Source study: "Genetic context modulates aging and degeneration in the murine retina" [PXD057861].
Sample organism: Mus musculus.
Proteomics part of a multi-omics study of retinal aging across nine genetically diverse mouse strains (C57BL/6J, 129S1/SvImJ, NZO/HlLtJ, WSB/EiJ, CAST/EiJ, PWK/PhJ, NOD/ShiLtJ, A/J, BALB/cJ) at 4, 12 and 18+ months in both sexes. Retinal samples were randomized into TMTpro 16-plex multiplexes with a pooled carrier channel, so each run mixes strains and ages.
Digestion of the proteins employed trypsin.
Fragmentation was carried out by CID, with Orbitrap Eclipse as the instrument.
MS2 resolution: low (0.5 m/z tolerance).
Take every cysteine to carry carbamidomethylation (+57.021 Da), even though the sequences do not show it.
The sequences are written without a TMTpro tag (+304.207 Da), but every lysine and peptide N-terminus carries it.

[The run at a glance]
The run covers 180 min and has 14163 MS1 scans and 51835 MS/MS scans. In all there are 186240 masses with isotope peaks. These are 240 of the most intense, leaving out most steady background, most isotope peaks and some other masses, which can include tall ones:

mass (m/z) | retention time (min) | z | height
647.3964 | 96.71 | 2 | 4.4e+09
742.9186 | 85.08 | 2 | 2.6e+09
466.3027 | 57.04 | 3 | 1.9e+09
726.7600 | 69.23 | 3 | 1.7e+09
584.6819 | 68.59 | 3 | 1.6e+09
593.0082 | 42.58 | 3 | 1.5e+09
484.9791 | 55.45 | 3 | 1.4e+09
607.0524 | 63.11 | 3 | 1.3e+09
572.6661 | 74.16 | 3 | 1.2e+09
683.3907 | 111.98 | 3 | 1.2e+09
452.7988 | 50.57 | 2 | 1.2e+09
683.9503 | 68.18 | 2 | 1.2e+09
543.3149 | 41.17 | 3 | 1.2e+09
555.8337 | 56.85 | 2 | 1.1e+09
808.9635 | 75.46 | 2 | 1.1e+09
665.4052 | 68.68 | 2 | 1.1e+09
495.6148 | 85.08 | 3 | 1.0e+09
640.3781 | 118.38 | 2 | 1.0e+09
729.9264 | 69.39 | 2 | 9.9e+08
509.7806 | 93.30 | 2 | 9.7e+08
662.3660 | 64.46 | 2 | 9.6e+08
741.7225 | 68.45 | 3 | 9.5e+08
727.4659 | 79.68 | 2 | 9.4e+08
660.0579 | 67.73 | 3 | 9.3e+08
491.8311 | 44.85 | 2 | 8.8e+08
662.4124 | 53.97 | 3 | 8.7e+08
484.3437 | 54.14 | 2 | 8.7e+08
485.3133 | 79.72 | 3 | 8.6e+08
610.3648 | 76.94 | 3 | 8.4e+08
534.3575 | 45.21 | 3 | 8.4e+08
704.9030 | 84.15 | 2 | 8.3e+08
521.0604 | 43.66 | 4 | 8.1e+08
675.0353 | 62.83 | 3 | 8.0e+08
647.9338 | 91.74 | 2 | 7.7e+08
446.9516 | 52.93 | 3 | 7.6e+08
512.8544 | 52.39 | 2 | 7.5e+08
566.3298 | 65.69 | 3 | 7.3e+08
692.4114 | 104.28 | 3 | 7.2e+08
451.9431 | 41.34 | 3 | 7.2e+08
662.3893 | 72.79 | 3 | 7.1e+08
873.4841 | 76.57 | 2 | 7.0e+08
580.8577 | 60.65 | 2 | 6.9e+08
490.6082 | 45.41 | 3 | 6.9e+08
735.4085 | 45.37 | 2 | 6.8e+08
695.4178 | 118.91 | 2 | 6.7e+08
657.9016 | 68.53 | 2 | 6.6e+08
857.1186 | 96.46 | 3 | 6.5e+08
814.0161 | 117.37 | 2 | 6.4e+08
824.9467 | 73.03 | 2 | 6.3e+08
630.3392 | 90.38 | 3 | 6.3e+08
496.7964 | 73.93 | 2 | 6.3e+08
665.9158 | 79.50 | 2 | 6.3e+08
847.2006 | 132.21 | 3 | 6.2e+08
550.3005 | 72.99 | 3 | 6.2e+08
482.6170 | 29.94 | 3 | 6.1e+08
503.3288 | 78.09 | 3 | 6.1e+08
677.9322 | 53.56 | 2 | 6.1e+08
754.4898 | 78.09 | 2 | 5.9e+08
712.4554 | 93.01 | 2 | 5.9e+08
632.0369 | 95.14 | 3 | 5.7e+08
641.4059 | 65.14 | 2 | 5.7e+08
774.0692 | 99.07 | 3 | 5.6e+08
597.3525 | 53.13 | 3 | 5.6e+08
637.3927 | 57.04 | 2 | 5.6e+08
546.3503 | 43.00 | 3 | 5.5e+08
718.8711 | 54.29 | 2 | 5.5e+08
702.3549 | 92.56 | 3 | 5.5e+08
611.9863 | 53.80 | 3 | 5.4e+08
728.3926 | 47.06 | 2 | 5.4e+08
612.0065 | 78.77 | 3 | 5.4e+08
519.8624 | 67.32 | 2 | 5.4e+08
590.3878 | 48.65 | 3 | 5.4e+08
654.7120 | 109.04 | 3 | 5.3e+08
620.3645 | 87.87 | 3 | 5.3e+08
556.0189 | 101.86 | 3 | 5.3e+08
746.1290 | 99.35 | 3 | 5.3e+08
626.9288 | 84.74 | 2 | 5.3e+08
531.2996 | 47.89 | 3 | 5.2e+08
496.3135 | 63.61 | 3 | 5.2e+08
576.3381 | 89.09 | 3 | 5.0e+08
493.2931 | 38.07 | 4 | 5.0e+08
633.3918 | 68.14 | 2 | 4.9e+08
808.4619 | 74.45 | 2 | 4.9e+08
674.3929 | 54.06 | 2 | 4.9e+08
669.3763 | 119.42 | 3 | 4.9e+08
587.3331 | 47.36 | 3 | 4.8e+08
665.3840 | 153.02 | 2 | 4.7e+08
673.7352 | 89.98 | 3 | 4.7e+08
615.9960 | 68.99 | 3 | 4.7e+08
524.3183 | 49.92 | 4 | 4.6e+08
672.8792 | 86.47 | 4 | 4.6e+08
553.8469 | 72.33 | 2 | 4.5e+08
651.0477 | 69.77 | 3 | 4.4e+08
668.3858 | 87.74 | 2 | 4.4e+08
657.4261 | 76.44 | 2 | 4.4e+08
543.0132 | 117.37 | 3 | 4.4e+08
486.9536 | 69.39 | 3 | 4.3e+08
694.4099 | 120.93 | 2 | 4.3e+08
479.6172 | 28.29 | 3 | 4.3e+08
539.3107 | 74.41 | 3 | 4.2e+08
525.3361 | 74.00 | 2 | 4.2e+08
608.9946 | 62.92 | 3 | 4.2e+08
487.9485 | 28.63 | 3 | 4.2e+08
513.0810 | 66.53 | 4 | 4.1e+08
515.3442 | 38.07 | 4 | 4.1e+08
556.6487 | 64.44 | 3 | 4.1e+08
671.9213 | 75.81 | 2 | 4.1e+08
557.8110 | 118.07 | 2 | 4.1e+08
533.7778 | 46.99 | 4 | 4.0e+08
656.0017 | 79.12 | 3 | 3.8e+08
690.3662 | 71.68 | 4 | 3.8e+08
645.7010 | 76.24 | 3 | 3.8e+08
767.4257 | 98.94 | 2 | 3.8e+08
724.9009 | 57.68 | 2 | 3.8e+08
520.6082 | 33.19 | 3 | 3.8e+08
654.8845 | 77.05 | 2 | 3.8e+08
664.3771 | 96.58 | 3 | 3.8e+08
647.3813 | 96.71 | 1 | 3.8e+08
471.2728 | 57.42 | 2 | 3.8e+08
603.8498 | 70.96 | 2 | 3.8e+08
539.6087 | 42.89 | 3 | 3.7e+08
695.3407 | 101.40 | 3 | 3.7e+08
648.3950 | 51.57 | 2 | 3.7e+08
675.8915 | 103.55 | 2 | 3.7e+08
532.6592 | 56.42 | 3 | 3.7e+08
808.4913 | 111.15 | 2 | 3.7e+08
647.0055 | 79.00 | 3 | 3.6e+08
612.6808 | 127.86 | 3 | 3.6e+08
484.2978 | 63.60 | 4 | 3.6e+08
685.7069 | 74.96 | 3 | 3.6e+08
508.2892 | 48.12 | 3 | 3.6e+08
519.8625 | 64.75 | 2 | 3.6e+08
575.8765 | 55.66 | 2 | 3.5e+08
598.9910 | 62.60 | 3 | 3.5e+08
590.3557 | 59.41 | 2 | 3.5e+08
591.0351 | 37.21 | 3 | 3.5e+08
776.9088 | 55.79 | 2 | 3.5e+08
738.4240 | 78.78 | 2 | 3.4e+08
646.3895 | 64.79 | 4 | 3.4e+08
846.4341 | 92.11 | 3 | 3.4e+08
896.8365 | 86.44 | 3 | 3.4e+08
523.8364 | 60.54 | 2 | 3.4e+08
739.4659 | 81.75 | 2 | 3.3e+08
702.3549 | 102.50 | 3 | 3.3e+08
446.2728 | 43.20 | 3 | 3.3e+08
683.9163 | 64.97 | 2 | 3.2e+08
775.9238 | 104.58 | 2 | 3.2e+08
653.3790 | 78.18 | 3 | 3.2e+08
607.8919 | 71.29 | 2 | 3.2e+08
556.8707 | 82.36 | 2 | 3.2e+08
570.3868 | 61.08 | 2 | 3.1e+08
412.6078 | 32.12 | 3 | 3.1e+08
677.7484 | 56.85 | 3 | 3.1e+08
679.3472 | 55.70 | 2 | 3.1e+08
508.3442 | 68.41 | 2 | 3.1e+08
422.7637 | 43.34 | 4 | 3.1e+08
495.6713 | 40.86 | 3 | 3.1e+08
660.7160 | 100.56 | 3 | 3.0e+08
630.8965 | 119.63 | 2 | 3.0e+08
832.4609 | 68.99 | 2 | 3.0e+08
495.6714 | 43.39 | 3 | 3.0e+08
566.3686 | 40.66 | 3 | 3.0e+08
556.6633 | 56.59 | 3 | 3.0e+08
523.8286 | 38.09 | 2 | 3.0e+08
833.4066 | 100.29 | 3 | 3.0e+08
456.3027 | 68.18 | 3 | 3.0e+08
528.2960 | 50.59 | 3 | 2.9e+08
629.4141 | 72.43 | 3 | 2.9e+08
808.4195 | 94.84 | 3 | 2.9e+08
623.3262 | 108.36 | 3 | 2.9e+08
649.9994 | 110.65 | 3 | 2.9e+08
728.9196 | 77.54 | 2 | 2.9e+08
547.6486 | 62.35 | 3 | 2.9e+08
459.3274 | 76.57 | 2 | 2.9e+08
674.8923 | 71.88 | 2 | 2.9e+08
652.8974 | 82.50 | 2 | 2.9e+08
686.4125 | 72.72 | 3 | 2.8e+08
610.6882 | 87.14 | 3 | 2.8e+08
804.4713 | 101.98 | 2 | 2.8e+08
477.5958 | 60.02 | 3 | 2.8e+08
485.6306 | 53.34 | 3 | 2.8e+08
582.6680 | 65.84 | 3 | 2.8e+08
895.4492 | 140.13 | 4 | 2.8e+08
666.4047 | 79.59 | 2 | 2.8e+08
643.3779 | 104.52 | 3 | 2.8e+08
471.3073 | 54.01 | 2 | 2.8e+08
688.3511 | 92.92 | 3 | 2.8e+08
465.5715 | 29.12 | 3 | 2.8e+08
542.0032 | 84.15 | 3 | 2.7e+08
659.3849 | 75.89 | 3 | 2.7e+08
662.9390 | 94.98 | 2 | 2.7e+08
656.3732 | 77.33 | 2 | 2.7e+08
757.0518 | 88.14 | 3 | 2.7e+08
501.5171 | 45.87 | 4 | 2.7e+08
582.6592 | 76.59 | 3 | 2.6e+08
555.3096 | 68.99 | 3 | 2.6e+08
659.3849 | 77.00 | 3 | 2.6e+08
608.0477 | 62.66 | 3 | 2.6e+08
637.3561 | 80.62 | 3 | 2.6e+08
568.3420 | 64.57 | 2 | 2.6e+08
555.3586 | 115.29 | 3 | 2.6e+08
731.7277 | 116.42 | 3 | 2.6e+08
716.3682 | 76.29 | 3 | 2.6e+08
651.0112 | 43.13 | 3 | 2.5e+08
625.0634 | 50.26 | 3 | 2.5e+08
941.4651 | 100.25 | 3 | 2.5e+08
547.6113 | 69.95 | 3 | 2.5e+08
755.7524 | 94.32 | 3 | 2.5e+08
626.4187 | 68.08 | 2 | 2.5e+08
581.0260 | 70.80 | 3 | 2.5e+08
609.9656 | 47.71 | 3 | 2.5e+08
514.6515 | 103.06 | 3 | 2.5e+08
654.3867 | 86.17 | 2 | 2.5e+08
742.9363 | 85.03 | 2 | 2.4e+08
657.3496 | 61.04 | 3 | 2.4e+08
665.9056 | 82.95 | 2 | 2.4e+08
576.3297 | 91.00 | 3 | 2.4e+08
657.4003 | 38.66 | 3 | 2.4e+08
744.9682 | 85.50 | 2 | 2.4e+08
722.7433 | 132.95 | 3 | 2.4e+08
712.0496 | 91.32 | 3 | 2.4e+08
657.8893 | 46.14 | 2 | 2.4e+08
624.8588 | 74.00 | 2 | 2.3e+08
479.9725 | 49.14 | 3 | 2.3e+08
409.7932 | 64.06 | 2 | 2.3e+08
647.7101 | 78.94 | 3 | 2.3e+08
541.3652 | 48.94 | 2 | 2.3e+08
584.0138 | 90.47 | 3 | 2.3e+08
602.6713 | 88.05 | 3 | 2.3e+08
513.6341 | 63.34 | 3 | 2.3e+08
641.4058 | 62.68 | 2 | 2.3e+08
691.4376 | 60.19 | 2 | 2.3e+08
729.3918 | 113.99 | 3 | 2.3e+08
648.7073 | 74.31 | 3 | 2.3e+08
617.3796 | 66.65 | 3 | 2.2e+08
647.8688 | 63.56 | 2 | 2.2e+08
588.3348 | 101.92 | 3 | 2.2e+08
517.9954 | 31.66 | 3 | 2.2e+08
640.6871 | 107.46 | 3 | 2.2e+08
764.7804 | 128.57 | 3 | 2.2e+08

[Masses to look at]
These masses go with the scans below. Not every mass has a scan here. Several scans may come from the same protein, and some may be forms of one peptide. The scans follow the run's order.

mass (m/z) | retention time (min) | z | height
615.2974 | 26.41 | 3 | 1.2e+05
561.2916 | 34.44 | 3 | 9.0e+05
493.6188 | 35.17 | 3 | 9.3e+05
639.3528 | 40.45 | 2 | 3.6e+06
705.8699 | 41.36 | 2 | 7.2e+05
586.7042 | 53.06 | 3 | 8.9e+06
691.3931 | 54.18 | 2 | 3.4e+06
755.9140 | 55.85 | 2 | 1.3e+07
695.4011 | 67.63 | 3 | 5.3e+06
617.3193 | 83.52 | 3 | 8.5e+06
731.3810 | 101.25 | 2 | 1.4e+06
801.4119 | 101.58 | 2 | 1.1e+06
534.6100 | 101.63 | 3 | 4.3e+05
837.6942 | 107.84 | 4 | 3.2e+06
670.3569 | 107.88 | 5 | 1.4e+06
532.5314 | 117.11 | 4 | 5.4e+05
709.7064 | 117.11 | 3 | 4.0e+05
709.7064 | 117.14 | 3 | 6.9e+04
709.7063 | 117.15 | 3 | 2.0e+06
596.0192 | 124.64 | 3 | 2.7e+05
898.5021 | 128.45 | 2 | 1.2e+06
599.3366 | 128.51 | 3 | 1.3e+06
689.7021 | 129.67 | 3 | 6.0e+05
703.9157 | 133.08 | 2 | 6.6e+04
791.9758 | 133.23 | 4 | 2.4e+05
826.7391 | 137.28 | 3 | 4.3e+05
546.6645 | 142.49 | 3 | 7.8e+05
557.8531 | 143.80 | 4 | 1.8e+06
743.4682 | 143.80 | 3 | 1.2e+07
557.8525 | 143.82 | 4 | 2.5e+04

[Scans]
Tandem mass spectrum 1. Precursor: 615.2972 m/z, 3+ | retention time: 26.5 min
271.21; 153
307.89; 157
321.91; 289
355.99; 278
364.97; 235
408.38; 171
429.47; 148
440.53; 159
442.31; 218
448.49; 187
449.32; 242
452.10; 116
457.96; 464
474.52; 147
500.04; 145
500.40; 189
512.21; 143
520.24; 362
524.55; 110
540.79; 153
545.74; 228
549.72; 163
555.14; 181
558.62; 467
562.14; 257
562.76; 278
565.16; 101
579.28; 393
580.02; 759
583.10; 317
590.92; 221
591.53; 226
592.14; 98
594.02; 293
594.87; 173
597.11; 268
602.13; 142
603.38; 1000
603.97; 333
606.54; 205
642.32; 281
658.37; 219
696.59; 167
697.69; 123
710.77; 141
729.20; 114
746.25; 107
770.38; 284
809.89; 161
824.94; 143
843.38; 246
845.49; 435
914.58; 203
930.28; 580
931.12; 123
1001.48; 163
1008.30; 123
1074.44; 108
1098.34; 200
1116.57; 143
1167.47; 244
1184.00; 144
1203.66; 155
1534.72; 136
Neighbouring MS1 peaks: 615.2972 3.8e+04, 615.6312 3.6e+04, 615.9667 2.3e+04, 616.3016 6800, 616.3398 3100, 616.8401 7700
Fragment annotation: {"512.21": "y4", "930.28": "y8", "442.31": "b1 +H", "271.21": "b2++ +V", "642.32": "b3 +T", "321.91": "b3++", "729.20": "b4 +S", "914.58": "b6 +NA", "457.96": "b6++", "1116.57": "b8 +SD", "1203.66": "b9 +S", "710.77": "b11++ +ES", "558.62": "y10++ or b8++", "602.13": "b9++ or y11++", "843.38": "b5 or y7", "1001.48": "b7 or y9", "931.12": "y8 13C"}
Best candidate: HVTSNASDSESSYR - secure, 99%
From: Disks large homolog 1 (Dlg1, Q811D0)

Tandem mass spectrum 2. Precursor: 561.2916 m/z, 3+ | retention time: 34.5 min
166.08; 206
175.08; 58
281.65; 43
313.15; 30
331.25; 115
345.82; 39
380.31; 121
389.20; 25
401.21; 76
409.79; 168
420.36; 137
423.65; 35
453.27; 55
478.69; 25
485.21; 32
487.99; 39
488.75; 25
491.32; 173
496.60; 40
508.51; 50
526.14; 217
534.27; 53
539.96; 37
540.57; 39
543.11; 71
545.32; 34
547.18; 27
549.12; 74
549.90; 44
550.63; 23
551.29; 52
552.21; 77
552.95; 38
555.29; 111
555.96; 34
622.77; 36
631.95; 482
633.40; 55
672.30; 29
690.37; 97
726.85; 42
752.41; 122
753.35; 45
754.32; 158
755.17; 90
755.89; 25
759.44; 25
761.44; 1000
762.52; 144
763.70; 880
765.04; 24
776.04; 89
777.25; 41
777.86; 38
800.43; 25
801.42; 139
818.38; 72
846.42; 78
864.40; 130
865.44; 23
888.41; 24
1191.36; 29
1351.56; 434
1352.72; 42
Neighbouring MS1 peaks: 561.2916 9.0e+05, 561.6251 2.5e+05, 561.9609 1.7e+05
Fragment annotation: {"175.08": "y1 +R", "331.25": "y2 +R", "166.08": "y2++", "818.38": "y7", "409.79": "y7++", "453.27": "y8++ +S", "631.95": "y12++", "420.36": "b1 +D", "491.32": "b2 +A", "690.37": "b4 +AQ", "864.40": "b6 +SS", "1351.56": "b11", "754.32": "b12++ +R", "485.21": "y4-H2O", "633.40": "y5-NH3", "800.43": "y7-H2O", "801.42": "y7-NH3", "888.41": "y8-NH3", "622.77": "y12-H2O++", "672.30": "b4-H2O", "759.44": "b5-H2O", "846.42": "b6-H2O", "534.27": "a3", "555.29": "prec-H2O+++", "865.44": "b6 13C", "1352.72": "b11 13C"}
Best candidate: DAAQSSPAFGDRR - secure, 99%
From: Delta-aminolevulinic acid dehydratase (Alad, P10518)

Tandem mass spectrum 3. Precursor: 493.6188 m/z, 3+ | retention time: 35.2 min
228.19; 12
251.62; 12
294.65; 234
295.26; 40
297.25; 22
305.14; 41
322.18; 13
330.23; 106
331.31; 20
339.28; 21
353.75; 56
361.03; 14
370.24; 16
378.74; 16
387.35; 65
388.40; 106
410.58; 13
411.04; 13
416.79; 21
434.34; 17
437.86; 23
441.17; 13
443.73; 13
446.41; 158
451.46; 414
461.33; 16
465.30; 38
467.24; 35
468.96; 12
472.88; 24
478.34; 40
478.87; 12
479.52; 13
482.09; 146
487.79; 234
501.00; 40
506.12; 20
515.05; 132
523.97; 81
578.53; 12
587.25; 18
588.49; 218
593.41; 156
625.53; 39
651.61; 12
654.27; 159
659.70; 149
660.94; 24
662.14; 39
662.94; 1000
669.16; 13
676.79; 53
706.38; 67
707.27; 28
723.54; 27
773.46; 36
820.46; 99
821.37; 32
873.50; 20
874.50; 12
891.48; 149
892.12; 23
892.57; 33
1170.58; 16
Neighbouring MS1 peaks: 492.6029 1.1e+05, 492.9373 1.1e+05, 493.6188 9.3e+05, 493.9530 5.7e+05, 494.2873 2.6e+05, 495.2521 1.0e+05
Fragment annotation: {"451.46": "y1 +K", "588.49": "y2 +H", "294.65": "y2++", "659.70": "y3 +A", "330.23": "y3++", "773.46": "y4 +N", "387.35": "y4++", "339.28": "y6+++ +QL", "465.30": "b1 +C", "593.41": "b2 +Q", "706.38": "b3 +L", "820.46": "b4 +N", "891.48": "b5 +A", "446.41": "b5++", "515.05": "b6++ +H", "487.79": "prec-H2O+++", "707.27": "b3 13C", "821.37": "b4 13C"}
Best candidate: CQLNAHK - secure, 99%
From: Transcription intermediary factor 1-beta (Trim28, Q62318)

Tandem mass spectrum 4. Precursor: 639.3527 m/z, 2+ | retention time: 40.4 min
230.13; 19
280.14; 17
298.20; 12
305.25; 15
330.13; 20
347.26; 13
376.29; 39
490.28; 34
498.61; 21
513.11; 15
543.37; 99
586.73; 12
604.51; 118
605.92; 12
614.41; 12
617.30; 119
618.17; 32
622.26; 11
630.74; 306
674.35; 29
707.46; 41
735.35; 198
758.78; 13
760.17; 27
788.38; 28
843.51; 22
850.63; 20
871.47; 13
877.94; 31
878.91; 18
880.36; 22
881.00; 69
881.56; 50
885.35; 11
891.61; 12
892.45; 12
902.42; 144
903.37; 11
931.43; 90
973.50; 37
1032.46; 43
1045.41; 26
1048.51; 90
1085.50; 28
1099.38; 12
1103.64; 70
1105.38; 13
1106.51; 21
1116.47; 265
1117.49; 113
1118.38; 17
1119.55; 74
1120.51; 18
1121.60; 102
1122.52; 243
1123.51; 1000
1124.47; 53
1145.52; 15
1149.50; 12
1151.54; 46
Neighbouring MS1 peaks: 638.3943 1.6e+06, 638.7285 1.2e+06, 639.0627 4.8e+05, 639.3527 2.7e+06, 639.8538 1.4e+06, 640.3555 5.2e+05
Fragment annotation: {"543.37": "y5", "674.35": "y6 +M", "788.38": "y7 +N", "902.42": "y8 +N", "376.29": "b1 +A", "490.28": "b2 +N", "604.51": "b3 +N", "735.35": "b4 +M", "931.43": "b6 +PV", "1032.46": "b7 +T", "1103.64": "b8 +A", "1085.50": "b8-H2O", "707.46": "a4", "630.74": "prec-H2O++", "903.37": "y8 13C"}
Best candidate: ANNMPVTAR - secure, 99%
From: a variant or close relative of Peroxiredoxin-6 (Prdx6, O08709)

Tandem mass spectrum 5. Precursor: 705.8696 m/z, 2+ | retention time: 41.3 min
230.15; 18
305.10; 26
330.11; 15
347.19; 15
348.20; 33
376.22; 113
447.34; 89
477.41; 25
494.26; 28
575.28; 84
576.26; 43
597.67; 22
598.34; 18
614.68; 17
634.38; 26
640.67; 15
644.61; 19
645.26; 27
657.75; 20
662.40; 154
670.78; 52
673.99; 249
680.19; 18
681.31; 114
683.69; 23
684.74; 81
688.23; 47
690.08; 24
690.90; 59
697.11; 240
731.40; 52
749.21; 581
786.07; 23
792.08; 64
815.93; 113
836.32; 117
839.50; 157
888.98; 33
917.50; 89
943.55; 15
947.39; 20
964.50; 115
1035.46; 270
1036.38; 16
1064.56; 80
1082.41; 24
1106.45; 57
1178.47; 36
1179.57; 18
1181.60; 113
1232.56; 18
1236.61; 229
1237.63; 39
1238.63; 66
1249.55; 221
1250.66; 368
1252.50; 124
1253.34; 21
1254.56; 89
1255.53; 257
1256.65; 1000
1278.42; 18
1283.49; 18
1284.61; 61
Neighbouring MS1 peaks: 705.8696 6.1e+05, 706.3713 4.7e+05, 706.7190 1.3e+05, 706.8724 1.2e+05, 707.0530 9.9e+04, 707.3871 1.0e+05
Fragment annotation: {"347.19": "y3 +GDR", "494.26": "y4 +F", "749.21": "y7 +SPA", "836.32": "y8 +S", "964.50": "y9 +Q", "1035.46": "y10 +A", "376.22": "b1 +A", "447.34": "b2 +A", "575.28": "b3 +Q", "917.50": "b7", "1064.56": "b8 +F", "1236.61": "b10 +GD", "947.39": "y9-NH3", "348.20": "a1", "634.38": "a4", "662.40": "b4 or y6", "697.11": "prec-H2O++", "1036.38": "y10 13C", "1237.63": "b10 13C"}
Best candidate: AAQSSPAFGDR - secure, 99%
From: Delta-aminolevulinic acid dehydratase (Alad, P10518)

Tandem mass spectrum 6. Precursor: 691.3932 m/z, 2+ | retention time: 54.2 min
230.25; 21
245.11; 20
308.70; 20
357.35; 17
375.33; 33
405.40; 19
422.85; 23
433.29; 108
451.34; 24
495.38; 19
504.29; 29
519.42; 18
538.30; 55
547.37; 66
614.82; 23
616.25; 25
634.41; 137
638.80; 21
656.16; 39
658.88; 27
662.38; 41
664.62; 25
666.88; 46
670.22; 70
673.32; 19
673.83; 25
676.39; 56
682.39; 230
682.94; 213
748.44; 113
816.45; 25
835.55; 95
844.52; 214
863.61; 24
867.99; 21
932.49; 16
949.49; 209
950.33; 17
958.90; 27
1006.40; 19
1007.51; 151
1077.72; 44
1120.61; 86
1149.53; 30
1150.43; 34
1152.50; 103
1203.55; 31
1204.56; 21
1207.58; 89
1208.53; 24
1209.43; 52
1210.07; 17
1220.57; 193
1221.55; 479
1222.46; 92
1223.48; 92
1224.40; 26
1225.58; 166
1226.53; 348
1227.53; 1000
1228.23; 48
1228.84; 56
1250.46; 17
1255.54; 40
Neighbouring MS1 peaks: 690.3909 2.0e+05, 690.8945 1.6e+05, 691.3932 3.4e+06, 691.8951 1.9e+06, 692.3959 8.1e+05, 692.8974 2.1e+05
Fragment annotation: {"375.33": "y3 +ISR", "538.30": "y4 +Y", "748.44": "y6 +PI", "835.55": "y7 +S", "949.49": "y8 +N", "433.29": "b1 +Q", "547.37": "b2 +N", "634.41": "b3 +S", "844.52": "b5 +PI", "1007.51": "b6 +Y", "1120.61": "b7 +I", "1207.58": "b8 +S", "245.11": "y2-NH3", "932.49": "y8-NH3", "616.25": "b3-H2O", "519.42": "a2", "816.45": "a5", "682.39": "prec-H2O++", "950.33": "y8 13C", "1208.53": "b8 13C"}
Best candidate: QNSPIYISR - secure, 99%
From: Protein lin-7 homolog A (Lin7a, Q8JZS0) (or a close relative)

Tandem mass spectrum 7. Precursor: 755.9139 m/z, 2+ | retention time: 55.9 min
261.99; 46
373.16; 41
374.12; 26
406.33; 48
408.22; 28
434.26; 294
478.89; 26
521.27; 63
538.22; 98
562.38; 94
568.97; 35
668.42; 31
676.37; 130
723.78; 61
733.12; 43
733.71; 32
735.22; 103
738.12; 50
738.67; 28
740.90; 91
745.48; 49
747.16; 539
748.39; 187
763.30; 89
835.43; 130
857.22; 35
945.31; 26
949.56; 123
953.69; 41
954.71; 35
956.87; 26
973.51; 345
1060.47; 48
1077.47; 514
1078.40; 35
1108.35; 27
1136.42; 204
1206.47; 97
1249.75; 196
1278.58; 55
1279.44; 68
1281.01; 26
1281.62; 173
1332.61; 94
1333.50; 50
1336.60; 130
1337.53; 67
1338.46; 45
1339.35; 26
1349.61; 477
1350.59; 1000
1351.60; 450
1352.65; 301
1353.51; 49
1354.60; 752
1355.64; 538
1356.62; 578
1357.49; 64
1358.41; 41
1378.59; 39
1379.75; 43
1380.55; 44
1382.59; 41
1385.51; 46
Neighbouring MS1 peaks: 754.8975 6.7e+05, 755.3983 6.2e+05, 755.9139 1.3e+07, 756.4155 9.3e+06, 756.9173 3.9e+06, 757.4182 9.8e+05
Relative to scan 6, this peptide measures about 129.04 Da heavier. The peaks in common include scan 6's y4, y7 and y8. Shifted by that mass: scan 6's b1 to 562.38 (b2 here), b2 to 676.37 (b3 here), b3 to 763.30 (b4 here), b5 to 973.51 (b6 here), b6 to 1136.42 (b7 here).
Fragment annotation: {"261.99": "y2 +SR", "538.22": "y4 +YI", "835.43": "y7 +SPI", "949.56": "y8 +N", "1077.47": "y9 +Q", "434.26": "b1 +E", "562.38": "b2 +Q", "676.37": "b3 +N", "763.30": "b4 +S", "973.51": "b6 +PI", "1136.42": "b7 +Y", "1249.75": "b8 +I", "1336.60": "b9 +S", "521.27": "y4-NH3", "1060.47": "y9-NH3", "745.48": "b4-H2O", "406.33": "a1", "735.22": "a4", "747.16": "prec-H2O++", "1078.40": "y9 13C", "1337.53": "b9 13C"}
Best candidate: EQNSPIYISR - secure, 99%
From: Protein lin-7 homolog A (Lin7a, Q8JZS0) (or a close relative)

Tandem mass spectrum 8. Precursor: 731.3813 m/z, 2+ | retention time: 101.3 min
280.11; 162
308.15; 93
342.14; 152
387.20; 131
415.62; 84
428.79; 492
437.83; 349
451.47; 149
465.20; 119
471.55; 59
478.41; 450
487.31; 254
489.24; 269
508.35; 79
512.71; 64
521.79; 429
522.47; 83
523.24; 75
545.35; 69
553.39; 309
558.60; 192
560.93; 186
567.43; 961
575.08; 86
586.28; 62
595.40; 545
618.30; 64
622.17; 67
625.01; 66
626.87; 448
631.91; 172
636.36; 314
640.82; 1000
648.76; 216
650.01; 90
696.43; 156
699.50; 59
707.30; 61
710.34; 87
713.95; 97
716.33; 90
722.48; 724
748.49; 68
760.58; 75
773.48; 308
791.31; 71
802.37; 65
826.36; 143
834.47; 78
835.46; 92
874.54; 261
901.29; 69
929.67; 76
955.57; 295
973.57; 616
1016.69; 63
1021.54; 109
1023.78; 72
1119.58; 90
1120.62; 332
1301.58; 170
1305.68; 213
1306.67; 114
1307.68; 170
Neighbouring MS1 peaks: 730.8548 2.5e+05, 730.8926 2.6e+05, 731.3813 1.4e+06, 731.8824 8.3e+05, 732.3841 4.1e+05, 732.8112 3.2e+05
Fragment annotation: {"489.24": "y3 +CFY", "826.36": "y6 +HTV", "636.36": "b3 +AFL", "773.48": "b4 +H", "387.20": "b4++", "874.54": "b5 +T", "437.83": "b5++", "973.57": "b6 +V", "487.31": "b6++", "567.43": "b7++ +C", "640.82": "b8++ +F", "618.30": "b3-H2O", "955.57": "b6-H2O", "722.48": "prec-H2O++"}
Best candidate: AFLHTVCFY - secure, 99%
From: RNA polymerase II subunit A C-terminal domain phosphatase SSU72 (Ssu72, Q9CY97)

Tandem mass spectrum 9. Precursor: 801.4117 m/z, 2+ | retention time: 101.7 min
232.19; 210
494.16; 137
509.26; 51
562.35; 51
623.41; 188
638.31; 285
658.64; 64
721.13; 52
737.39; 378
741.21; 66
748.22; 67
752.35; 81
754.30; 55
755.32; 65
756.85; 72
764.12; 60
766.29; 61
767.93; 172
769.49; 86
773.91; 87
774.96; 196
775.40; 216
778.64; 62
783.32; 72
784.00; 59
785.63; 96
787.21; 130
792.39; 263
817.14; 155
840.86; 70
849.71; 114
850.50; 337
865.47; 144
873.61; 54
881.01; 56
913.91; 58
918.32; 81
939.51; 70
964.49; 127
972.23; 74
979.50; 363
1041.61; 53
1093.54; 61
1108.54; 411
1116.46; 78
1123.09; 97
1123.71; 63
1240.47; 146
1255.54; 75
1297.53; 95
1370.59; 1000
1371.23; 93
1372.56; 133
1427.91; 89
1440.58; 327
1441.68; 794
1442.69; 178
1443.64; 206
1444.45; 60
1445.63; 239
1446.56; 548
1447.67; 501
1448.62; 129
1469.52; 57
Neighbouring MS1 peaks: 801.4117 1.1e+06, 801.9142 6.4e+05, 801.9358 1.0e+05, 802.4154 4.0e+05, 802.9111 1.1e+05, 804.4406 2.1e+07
Fragment annotation: {"232.19": "y2 +GR", "494.16": "y4 +FD", "623.41": "y5 +E", "752.35": "y6 +E", "865.47": "y7 +I", "964.49": "y8 +V", "1093.54": "y9 +E", "1240.47": "y10 +F", "509.26": "b2 +GF", "638.31": "b3 +E", "737.39": "b4 +V", "850.50": "b5 +I", "979.50": "b6 +E", "1108.54": "b7 +E", "1255.54": "b8 +F", "1370.59": "b9 +D", "792.39": "prec-H2O++"}
Best candidate: GFEVIEEFDGR - secure, 99%
From: Tight junction protein 2 (Tjp2, Q9Z0U1)

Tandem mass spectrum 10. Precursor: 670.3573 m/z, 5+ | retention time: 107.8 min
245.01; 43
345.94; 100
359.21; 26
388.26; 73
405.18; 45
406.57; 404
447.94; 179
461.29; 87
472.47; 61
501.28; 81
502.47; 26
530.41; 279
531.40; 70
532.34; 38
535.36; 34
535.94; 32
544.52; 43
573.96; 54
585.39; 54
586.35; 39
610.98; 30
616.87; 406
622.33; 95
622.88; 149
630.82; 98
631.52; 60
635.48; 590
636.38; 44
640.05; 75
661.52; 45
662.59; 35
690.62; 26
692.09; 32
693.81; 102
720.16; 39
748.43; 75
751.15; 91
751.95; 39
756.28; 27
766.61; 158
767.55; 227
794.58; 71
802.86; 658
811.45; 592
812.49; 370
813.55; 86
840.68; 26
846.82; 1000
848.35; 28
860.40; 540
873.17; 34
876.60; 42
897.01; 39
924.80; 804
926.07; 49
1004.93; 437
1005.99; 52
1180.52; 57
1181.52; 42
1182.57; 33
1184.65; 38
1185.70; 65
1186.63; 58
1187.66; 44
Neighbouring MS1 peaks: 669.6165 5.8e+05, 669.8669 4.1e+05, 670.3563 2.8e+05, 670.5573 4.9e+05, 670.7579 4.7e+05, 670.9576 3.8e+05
Fragment annotation: {"359.21": "y3 +AIR", "472.47": "y4 +L", "585.39": "y5 +L", "811.45": "y7 +PE", "406.57": "y7++", "622.88": "y8++ +K", "751.15": "y10++ +CP", "661.52": "b3 +AWV", "802.86": "b11++", "860.40": "b12++ +D", "924.80": "b13++ +E", "1004.93": "b14++ +C", "846.82": "b16+++ +PK", "693.81": "b9++ or y15+++", "812.49": "y7 13C"}
Best candidate: AWVWNTHADFADECPKPELLAIR - secure, 99%
From: Ran-specific GTPase-activating protein (Ranbp1, P34022)

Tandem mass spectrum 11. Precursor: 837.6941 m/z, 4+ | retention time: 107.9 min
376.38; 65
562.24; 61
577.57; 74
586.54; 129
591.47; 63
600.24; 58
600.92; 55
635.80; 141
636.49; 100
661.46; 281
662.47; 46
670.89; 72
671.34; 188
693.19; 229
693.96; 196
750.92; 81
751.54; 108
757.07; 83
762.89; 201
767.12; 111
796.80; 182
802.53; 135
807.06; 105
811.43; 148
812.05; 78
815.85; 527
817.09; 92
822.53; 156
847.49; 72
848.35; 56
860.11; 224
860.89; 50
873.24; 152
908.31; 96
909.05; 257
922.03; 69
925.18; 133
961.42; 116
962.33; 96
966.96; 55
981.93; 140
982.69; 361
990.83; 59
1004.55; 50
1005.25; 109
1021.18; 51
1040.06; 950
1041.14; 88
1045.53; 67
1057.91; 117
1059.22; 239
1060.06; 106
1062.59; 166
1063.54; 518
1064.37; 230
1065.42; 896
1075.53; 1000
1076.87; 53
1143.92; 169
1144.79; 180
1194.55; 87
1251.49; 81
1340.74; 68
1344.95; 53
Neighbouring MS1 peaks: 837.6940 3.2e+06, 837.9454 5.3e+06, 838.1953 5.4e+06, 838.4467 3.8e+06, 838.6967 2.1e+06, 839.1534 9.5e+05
Same neutral mass as scan 10, at another charge and at about the same time. The peaks in common include scan 10's b3, b11++, b12++, b14++, y7 and y10++.
Fragment annotation: {"811.43": "y7", "1340.74": "y9 +PK", "670.89": "y9++", "750.92": "y10++ +C", "815.85": "y11++ +E", "873.24": "y12++ +D", "981.93": "y14++ +FA", "1075.53": "y16++ +AD", "1143.92": "y17++ +H", "762.89": "y17+++", "1194.55": "y18++ +T", "796.80": "y18+++", "1251.49": "y19++ +N", "376.38": "b1 +A", "562.24": "b2 +W", "661.46": "b3 +V", "847.49": "b4 +W", "961.42": "b5 +N", "1062.59": "b6 +T", "635.80": "b8++ +HA", "767.12": "b10++ +DF", "802.53": "b11++ +A", "860.11": "b12++ +D", "1004.55": "b14++ +EC", "922.03": "b18+++", "1045.53": "b6-NH3", "662.47": "b3 13C"}
Best candidate: AWVWNTHADFADECPKPELLAIR - secure, 99%
From: Ran-specific GTPase-activating protein (Ranbp1, P34022)

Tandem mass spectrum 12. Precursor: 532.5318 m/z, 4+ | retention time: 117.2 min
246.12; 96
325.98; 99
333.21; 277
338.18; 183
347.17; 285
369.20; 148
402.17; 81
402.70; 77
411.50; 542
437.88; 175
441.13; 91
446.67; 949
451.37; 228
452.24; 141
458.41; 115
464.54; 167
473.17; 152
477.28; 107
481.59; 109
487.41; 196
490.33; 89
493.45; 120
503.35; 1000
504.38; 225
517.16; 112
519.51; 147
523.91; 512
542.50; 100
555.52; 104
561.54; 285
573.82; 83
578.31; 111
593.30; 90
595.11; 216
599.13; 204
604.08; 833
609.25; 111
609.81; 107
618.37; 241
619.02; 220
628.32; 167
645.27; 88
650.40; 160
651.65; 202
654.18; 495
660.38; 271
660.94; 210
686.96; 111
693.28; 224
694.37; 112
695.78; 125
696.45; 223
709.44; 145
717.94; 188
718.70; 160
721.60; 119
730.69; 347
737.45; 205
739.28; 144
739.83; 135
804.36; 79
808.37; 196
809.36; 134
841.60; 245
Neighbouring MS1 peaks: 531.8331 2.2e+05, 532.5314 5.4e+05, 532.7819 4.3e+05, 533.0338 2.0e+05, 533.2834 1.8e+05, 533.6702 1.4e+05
Fragment annotation: {"246.12": "y2 +AR", "333.21": "y3 +S", "503.35": "y5 +GL", "650.40": "y6 +F", "737.45": "y7 +S", "808.37": "y8 +A", "618.37": "y12++", "654.18": "y13++ +A", "717.94": "y14++ +Q", "477.28": "b2 +GD", "578.31": "b3 +T", "693.28": "b4 +D", "411.50": "b5++ +Q", "604.08": "b9++", "660.38": "b10++ +L", "841.60": "b14++", "730.69": "b12-H2O++", "504.38": "y5 13C", "694.37": "b4 13C"}
Best candidate: GDTDQASNILASFGLSAR - secure, 99%
From: Matrin-3 (Matr3, Q8K310)

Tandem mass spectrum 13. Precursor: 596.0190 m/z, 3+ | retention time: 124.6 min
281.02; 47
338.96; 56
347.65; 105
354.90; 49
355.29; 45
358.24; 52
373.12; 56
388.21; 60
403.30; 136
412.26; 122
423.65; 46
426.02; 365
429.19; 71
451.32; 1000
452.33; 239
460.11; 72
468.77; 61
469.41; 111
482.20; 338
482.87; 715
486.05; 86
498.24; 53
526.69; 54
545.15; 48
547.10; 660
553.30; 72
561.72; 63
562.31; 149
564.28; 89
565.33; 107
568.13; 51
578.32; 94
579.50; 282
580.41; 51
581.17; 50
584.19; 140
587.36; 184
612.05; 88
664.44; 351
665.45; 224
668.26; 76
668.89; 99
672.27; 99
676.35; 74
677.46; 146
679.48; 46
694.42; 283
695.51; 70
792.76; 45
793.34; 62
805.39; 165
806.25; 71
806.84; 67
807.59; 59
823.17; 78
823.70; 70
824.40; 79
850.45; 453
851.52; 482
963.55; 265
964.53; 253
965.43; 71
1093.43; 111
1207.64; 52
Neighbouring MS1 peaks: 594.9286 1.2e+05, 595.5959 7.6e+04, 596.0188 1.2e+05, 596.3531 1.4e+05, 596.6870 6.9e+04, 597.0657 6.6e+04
Fragment annotation: {"451.32": "y1 +K", "579.50": "y2 +Q", "694.42": "y3 +D", "347.65": "y3++", "412.26": "y4++ +E", "468.77": "y5++ +L", "561.72": "y6++ +W", "565.33": "b2 +FI", "664.44": "b3 +V", "850.45": "b4 +W", "426.02": "b4++", "963.55": "b5 +L", "482.20": "b5++", "547.10": "b6++ +E", "1207.64": "b7 +D", "676.35": "y3-H2O", "677.46": "y3-NH3", "805.39": "y4-H2O", "403.30": "y4-H2O++", "580.41": "y2 13C", "695.51": "y3 13C", "806.25": "y4-H2O 13C"}
Best candidate: FIVWLEDQK - secure, 99%
From: RNA transcription, translation and transport factor protein (RTRAF, Q9CQE8)

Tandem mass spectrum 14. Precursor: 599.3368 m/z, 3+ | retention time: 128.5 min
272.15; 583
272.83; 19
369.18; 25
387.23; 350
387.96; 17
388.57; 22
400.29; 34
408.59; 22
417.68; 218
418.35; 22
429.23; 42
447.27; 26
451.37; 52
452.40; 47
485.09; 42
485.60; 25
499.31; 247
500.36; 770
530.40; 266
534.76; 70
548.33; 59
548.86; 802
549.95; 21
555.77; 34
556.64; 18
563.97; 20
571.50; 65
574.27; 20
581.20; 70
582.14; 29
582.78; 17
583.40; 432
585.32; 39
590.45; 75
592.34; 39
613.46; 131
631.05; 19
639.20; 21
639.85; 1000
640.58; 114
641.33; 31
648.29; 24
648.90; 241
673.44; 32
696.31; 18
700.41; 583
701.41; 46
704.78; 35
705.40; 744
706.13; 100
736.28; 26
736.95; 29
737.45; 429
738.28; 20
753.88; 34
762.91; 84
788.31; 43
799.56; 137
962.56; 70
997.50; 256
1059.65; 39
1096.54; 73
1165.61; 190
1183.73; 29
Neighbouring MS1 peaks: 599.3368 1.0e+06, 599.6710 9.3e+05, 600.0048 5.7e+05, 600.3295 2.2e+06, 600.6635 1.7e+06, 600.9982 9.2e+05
Fragment annotation: {"272.15": "y2 +PR", "387.23": "y3 +D", "500.36": "y4 +L", "613.46": "y5 +I", "700.41": "y6 +S", "799.56": "y7 +V", "400.29": "y7++", "962.56": "y8 +Y", "1059.65": "y9 +P", "530.40": "y9++", "418.35": "b1 +L", "590.45": "b3 +GD", "737.45": "b4 +F", "417.68": "b5++ +P", "997.50": "b6 +Y", "499.31": "b6++", "1096.54": "b7 +V", "548.86": "b7++", "1183.73": "b8 +S", "592.34": "b8++", "648.90": "b9++ +I", "705.40": "b10++ +L", "762.91": "b11++ +D", "1165.61": "b8-H2O", "583.40": "b8-H2O++", "639.85": "b9-H2O++", "447.27": "a2", "701.41": "y6 13C", "738.28": "b4 13C"}
Best candidate: LGDFPYVSILDPR - secure, 99%
From: UBX domain-containing protein 7 (Ubxn7, G5E8R8)

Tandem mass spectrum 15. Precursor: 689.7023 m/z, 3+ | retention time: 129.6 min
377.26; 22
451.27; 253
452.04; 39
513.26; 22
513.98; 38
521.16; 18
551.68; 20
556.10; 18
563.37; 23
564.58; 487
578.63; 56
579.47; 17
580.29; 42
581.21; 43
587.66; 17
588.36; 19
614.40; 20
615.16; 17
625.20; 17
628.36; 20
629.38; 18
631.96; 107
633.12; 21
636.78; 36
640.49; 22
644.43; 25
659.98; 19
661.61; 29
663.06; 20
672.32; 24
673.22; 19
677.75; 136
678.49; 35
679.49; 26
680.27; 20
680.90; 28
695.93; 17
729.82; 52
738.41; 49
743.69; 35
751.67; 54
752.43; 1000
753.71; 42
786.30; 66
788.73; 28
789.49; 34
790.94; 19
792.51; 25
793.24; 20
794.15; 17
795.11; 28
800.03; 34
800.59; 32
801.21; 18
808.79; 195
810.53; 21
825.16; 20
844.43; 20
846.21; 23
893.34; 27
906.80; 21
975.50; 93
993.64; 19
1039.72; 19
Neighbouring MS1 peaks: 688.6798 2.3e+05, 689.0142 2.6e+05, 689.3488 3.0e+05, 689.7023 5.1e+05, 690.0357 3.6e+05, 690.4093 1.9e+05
Fragment annotation: {"451.27": "y1 +K", "564.58": "y2 +L", "677.75": "y3 +I", "906.80": "y5 +DN", "975.50": "b6", "752.43": "b10++", "808.79": "b11++ +L", "644.43": "a3"}
Best candidate: GYFGDMWDNILK - probable, 95%
From: Fatty-acid amide hydrolase 1 (Faah, O08914)

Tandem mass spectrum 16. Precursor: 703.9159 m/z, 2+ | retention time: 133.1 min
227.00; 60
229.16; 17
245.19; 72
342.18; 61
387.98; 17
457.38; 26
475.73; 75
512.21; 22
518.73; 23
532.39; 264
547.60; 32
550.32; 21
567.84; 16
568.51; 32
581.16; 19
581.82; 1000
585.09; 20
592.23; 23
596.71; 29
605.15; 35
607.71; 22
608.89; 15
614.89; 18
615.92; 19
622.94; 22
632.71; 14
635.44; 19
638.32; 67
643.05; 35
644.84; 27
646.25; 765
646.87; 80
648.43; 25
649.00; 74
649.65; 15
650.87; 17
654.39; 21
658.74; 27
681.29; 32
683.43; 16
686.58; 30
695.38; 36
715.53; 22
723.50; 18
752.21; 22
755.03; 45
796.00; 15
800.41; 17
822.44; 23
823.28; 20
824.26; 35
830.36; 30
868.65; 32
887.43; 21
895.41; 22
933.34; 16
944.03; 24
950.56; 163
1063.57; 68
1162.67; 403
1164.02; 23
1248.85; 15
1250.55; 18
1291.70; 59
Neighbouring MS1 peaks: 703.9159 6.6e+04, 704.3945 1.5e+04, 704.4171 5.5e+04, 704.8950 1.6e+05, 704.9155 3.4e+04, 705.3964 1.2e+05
Fragment annotation: {"245.19": "y2 +EP", "822.44": "b4", "950.56": "b5 +Q", "1063.57": "b6 +L", "532.39": "b6++", "1162.67": "b7 +V", "1291.70": "b8 +E", "227.00": "y2-H2O"}
Best candidate: YQLLQLVEP - secure, 99%
From: Matrin-3 (Matr3, Q8K310)

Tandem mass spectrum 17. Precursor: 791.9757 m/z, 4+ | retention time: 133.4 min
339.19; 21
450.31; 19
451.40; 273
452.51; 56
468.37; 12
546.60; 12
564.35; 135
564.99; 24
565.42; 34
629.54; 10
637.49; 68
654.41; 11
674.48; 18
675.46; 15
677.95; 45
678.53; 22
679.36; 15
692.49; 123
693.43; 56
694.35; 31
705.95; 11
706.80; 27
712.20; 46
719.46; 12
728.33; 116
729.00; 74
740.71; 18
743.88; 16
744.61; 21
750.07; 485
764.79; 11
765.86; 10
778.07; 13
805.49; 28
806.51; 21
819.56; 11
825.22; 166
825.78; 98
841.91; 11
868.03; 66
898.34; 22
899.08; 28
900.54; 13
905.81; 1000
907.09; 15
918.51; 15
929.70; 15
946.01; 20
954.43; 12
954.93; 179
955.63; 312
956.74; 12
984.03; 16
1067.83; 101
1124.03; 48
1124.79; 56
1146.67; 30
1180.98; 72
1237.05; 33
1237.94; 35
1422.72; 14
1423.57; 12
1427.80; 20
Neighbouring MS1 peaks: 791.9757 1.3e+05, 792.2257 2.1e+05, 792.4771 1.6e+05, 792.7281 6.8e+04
Fragment annotation: {"451.40": "y1 +K", "564.35": "y2 +L", "692.49": "y3 +Q", "805.49": "y4 +L", "905.81": "y13++", "677.95": "b6++", "728.33": "b7++ +T", "954.93": "b11++", "1067.83": "b13++ +PQ", "1124.03": "b14++ +I", "1180.98": "b15++ +L", "946.01": "b11-H2O++", "452.51": "y1 13C", "693.43": "y3 13C"}
Best candidate: YPEDKITPENLPQILLQLK - secure, 99%
From: Matrin-3 (Matr3, Q8K310)

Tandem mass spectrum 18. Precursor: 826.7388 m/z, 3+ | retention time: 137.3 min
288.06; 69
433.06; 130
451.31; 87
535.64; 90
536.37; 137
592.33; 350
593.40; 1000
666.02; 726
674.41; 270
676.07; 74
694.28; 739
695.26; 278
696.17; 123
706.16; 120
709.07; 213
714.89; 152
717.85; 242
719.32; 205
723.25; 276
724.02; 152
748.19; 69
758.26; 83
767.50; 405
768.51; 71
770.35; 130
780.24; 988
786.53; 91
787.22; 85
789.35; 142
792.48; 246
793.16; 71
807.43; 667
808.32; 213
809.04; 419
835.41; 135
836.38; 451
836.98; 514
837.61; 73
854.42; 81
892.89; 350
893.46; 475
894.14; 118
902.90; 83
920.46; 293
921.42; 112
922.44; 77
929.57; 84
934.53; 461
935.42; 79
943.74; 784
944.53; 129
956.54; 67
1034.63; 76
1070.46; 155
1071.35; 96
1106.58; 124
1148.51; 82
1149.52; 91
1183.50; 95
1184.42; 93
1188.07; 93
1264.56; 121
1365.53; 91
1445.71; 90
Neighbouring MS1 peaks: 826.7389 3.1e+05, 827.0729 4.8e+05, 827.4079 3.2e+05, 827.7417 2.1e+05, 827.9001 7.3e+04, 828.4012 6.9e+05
Fragment annotation: {"593.40": "y4", "694.28": "y5 +T", "807.43": "y6 +L", "920.46": "y7 +I", "1148.51": "y9 +DL", "854.42": "b4", "1070.46": "b6 +TD", "1183.50": "b7 +L", "592.33": "b7++", "666.02": "b8++ +F", "1445.71": "b9 +D", "723.25": "b9++", "780.24": "b10++ +L", "943.74": "b13++ +ILT", "789.35": "y6-H2O", "934.53": "b13-H2O++", "836.38": "b11++ or b4-H2O", "892.89": "y14++ or b12++", "695.26": "y5 13C", "808.32": "y6 13C", "921.42": "y7 13C", "1071.35": "b6 13C"}
Best candidate: FQNCTDLFDLILTCEER - secure, 99%
From: RNA polymerase II subunit A C-terminal domain phosphatase SSU72 (Ssu72, Q9CY97)

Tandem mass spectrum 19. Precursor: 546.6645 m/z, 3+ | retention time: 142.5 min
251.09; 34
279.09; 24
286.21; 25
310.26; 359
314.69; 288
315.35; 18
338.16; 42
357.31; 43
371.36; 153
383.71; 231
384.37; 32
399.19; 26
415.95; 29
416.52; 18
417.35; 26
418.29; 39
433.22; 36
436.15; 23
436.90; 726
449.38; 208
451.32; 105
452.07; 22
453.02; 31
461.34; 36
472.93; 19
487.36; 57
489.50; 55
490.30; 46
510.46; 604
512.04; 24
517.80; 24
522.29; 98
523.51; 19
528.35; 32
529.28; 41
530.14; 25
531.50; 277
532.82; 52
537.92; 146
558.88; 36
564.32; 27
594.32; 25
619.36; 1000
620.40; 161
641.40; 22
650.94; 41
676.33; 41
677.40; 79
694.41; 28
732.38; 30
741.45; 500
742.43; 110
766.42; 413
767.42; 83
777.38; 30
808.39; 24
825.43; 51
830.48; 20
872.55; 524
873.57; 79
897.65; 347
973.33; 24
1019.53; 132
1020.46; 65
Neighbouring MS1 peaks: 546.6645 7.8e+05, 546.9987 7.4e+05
Fragment annotation: {"338.16": "y2 +YR", "451.32": "y3 +L", "522.29": "y4 +A", "619.36": "y5 +P", "310.26": "y5++", "766.42": "y6 +F", "383.71": "y6++", "897.65": "y7 +M", "449.38": "y7++", "418.29": "b1 +I", "531.50": "b2 +L", "314.69": "b3++ +P", "741.45": "b4 +I", "371.36": "b4++", "872.55": "b5 +M", "436.90": "b5++", "1019.53": "b6 +F", "510.46": "b6++", "558.88": "b7++ +P", "650.94": "b9++ +AL", "433.22": "y3-H2O", "620.40": "y5 13C", "742.43": "b4 13C", "767.42": "y6 13C", "873.57": "b5 13C", "1020.46": "b6 13C"}
Best candidate: ILPIMFPALYR - secure, 99%
From: Serine/threonine-protein phosphatase 2A 56 kDa regulatory subunit (Ppp2r5d, Q7TNL5)

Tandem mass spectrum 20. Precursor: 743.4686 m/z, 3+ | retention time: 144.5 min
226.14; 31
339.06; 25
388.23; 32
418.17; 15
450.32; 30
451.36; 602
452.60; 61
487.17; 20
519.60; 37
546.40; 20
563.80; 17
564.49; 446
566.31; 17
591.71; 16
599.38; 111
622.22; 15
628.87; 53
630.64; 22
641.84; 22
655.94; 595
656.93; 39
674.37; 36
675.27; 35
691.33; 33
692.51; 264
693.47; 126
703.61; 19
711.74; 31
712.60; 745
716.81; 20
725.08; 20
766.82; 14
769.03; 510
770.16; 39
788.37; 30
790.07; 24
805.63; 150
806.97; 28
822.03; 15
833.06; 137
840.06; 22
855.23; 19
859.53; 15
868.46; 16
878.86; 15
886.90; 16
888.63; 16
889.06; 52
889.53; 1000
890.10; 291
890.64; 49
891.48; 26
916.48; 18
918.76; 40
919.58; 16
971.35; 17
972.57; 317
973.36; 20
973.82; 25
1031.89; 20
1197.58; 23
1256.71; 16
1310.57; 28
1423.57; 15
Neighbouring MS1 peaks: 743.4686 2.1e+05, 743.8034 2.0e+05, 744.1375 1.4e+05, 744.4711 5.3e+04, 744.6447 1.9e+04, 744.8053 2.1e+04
Compared with scan 17, the neutral mass is about 936.49 Da lighter. The peaks in common include scan 17's y1, y2, y3 and y4. Moved by the same mass, divided by the ion's charge: scan 17's b13++ to 599.38 (b8++ here), b14++ to 655.94 (b9++ here), b15++ to 712.60 (b10++ here).
Fragment annotation: {"451.36": "y1 +K", "226.14": "y1++", "564.49": "y2 +L", "692.51": "y3 +Q", "805.63": "y4 +L", "918.76": "y5 +L", "628.87": "y8++ +PQI", "806.97": "y11++ +ENL", "859.53": "b5", "972.57": "b6 +L", "599.38": "b8++ +PQ", "655.94": "b9++ +I", "712.60": "b10++ +L", "769.03": "b11++ +L", "833.06": "b12++ +Q", "889.53": "b13++ +L", "546.40": "y2-H2O", "693.47": "y3 13C", "919.58": "y5 13C"}
Best candidate: ITPENLPQILLQLK - secure, 99%
From: Matrin-3 (Matr3, Q8K310)

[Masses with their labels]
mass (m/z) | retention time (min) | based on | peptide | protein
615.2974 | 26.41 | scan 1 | HVTSNASDSESSYR | Dlg1
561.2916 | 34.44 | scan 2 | DAAQSSPAFGDRR | Alad
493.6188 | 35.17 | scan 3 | CQLNAHK | Trim28
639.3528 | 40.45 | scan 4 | ANNMPVTAR | a variant or close relative of Prdx6
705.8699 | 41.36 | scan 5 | AAQSSPAFGDR | Alad
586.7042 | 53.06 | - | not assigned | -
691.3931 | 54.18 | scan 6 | QNSPIYISR | Lin7a (or a close relative)
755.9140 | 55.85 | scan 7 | EQNSPIYISR | Lin7a (or a close relative)
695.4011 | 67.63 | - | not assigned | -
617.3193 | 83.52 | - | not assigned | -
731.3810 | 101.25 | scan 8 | AFLHTVCFY | Ssu72
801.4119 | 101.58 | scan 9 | GFEVIEEFDGR | Tjp2
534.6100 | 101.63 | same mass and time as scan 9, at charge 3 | GFEVIEEFDGR | Tjp2
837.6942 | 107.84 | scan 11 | AWVWNTHADFADECPKPELLAIR | Ranbp1
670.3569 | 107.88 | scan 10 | AWVWNTHADFADECPKPELLAIR | Ranbp1
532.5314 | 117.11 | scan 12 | GDTDQASNILASFGLSAR | Matr3
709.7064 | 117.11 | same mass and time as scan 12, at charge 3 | GDTDQASNILASFGLSAR | Matr3
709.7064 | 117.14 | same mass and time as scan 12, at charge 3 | GDTDQASNILASFGLSAR | Matr3
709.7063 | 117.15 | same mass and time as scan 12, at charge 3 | GDTDQASNILASFGLSAR | Matr3
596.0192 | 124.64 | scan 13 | FIVWLEDQK | RTRAF
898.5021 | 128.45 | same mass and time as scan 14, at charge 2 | LGDFPYVSILDPR | Ubxn7
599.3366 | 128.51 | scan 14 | LGDFPYVSILDPR | Ubxn7
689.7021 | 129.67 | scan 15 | GYFGDMWDNILK | Faah
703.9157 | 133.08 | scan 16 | YQLLQLVEP | Matr3
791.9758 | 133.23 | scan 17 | YPEDKITPENLPQILLQLK | Matr3
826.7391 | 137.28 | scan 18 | FQNCTDLFDLILTCEER | Ssu72
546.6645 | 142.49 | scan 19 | ILPIMFPALYR | Ppp2r5d
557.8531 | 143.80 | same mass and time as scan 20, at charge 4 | ITPENLPQILLQLK | Matr3
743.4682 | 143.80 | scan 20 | ITPENLPQILLQLK | Matr3
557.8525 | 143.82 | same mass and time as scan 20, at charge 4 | ITPENLPQILLQLK | Matr3

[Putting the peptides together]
- Scans 2 and 5: 2 peptides of Delta-aminolevulinic acid dehydratase (Alad, P10518). These scans cover residues 210-222 of its 330 residues.
- Scans 6 and 7: 2 peptides of Protein lin-7 homolog A (Lin7a, Q8JZS0). These scans cover residues 127-136 of its 233 residues. Each could also come from a close relative.
- Scans 8 and 18: 2 peptides of RNA polymerase II subunit A C-terminal domain phosphatase SSU72 (Ssu72, Q9CY97). These scans cover residues 98-114 and 186-194 of its 194 residues.
- Scans 12, 16, 17 and 20: 4 peptides of Matrin-3 (Matr3, Q8K310). These scans cover residues 103-120, 128-146 and 413-421 of its 846 residues.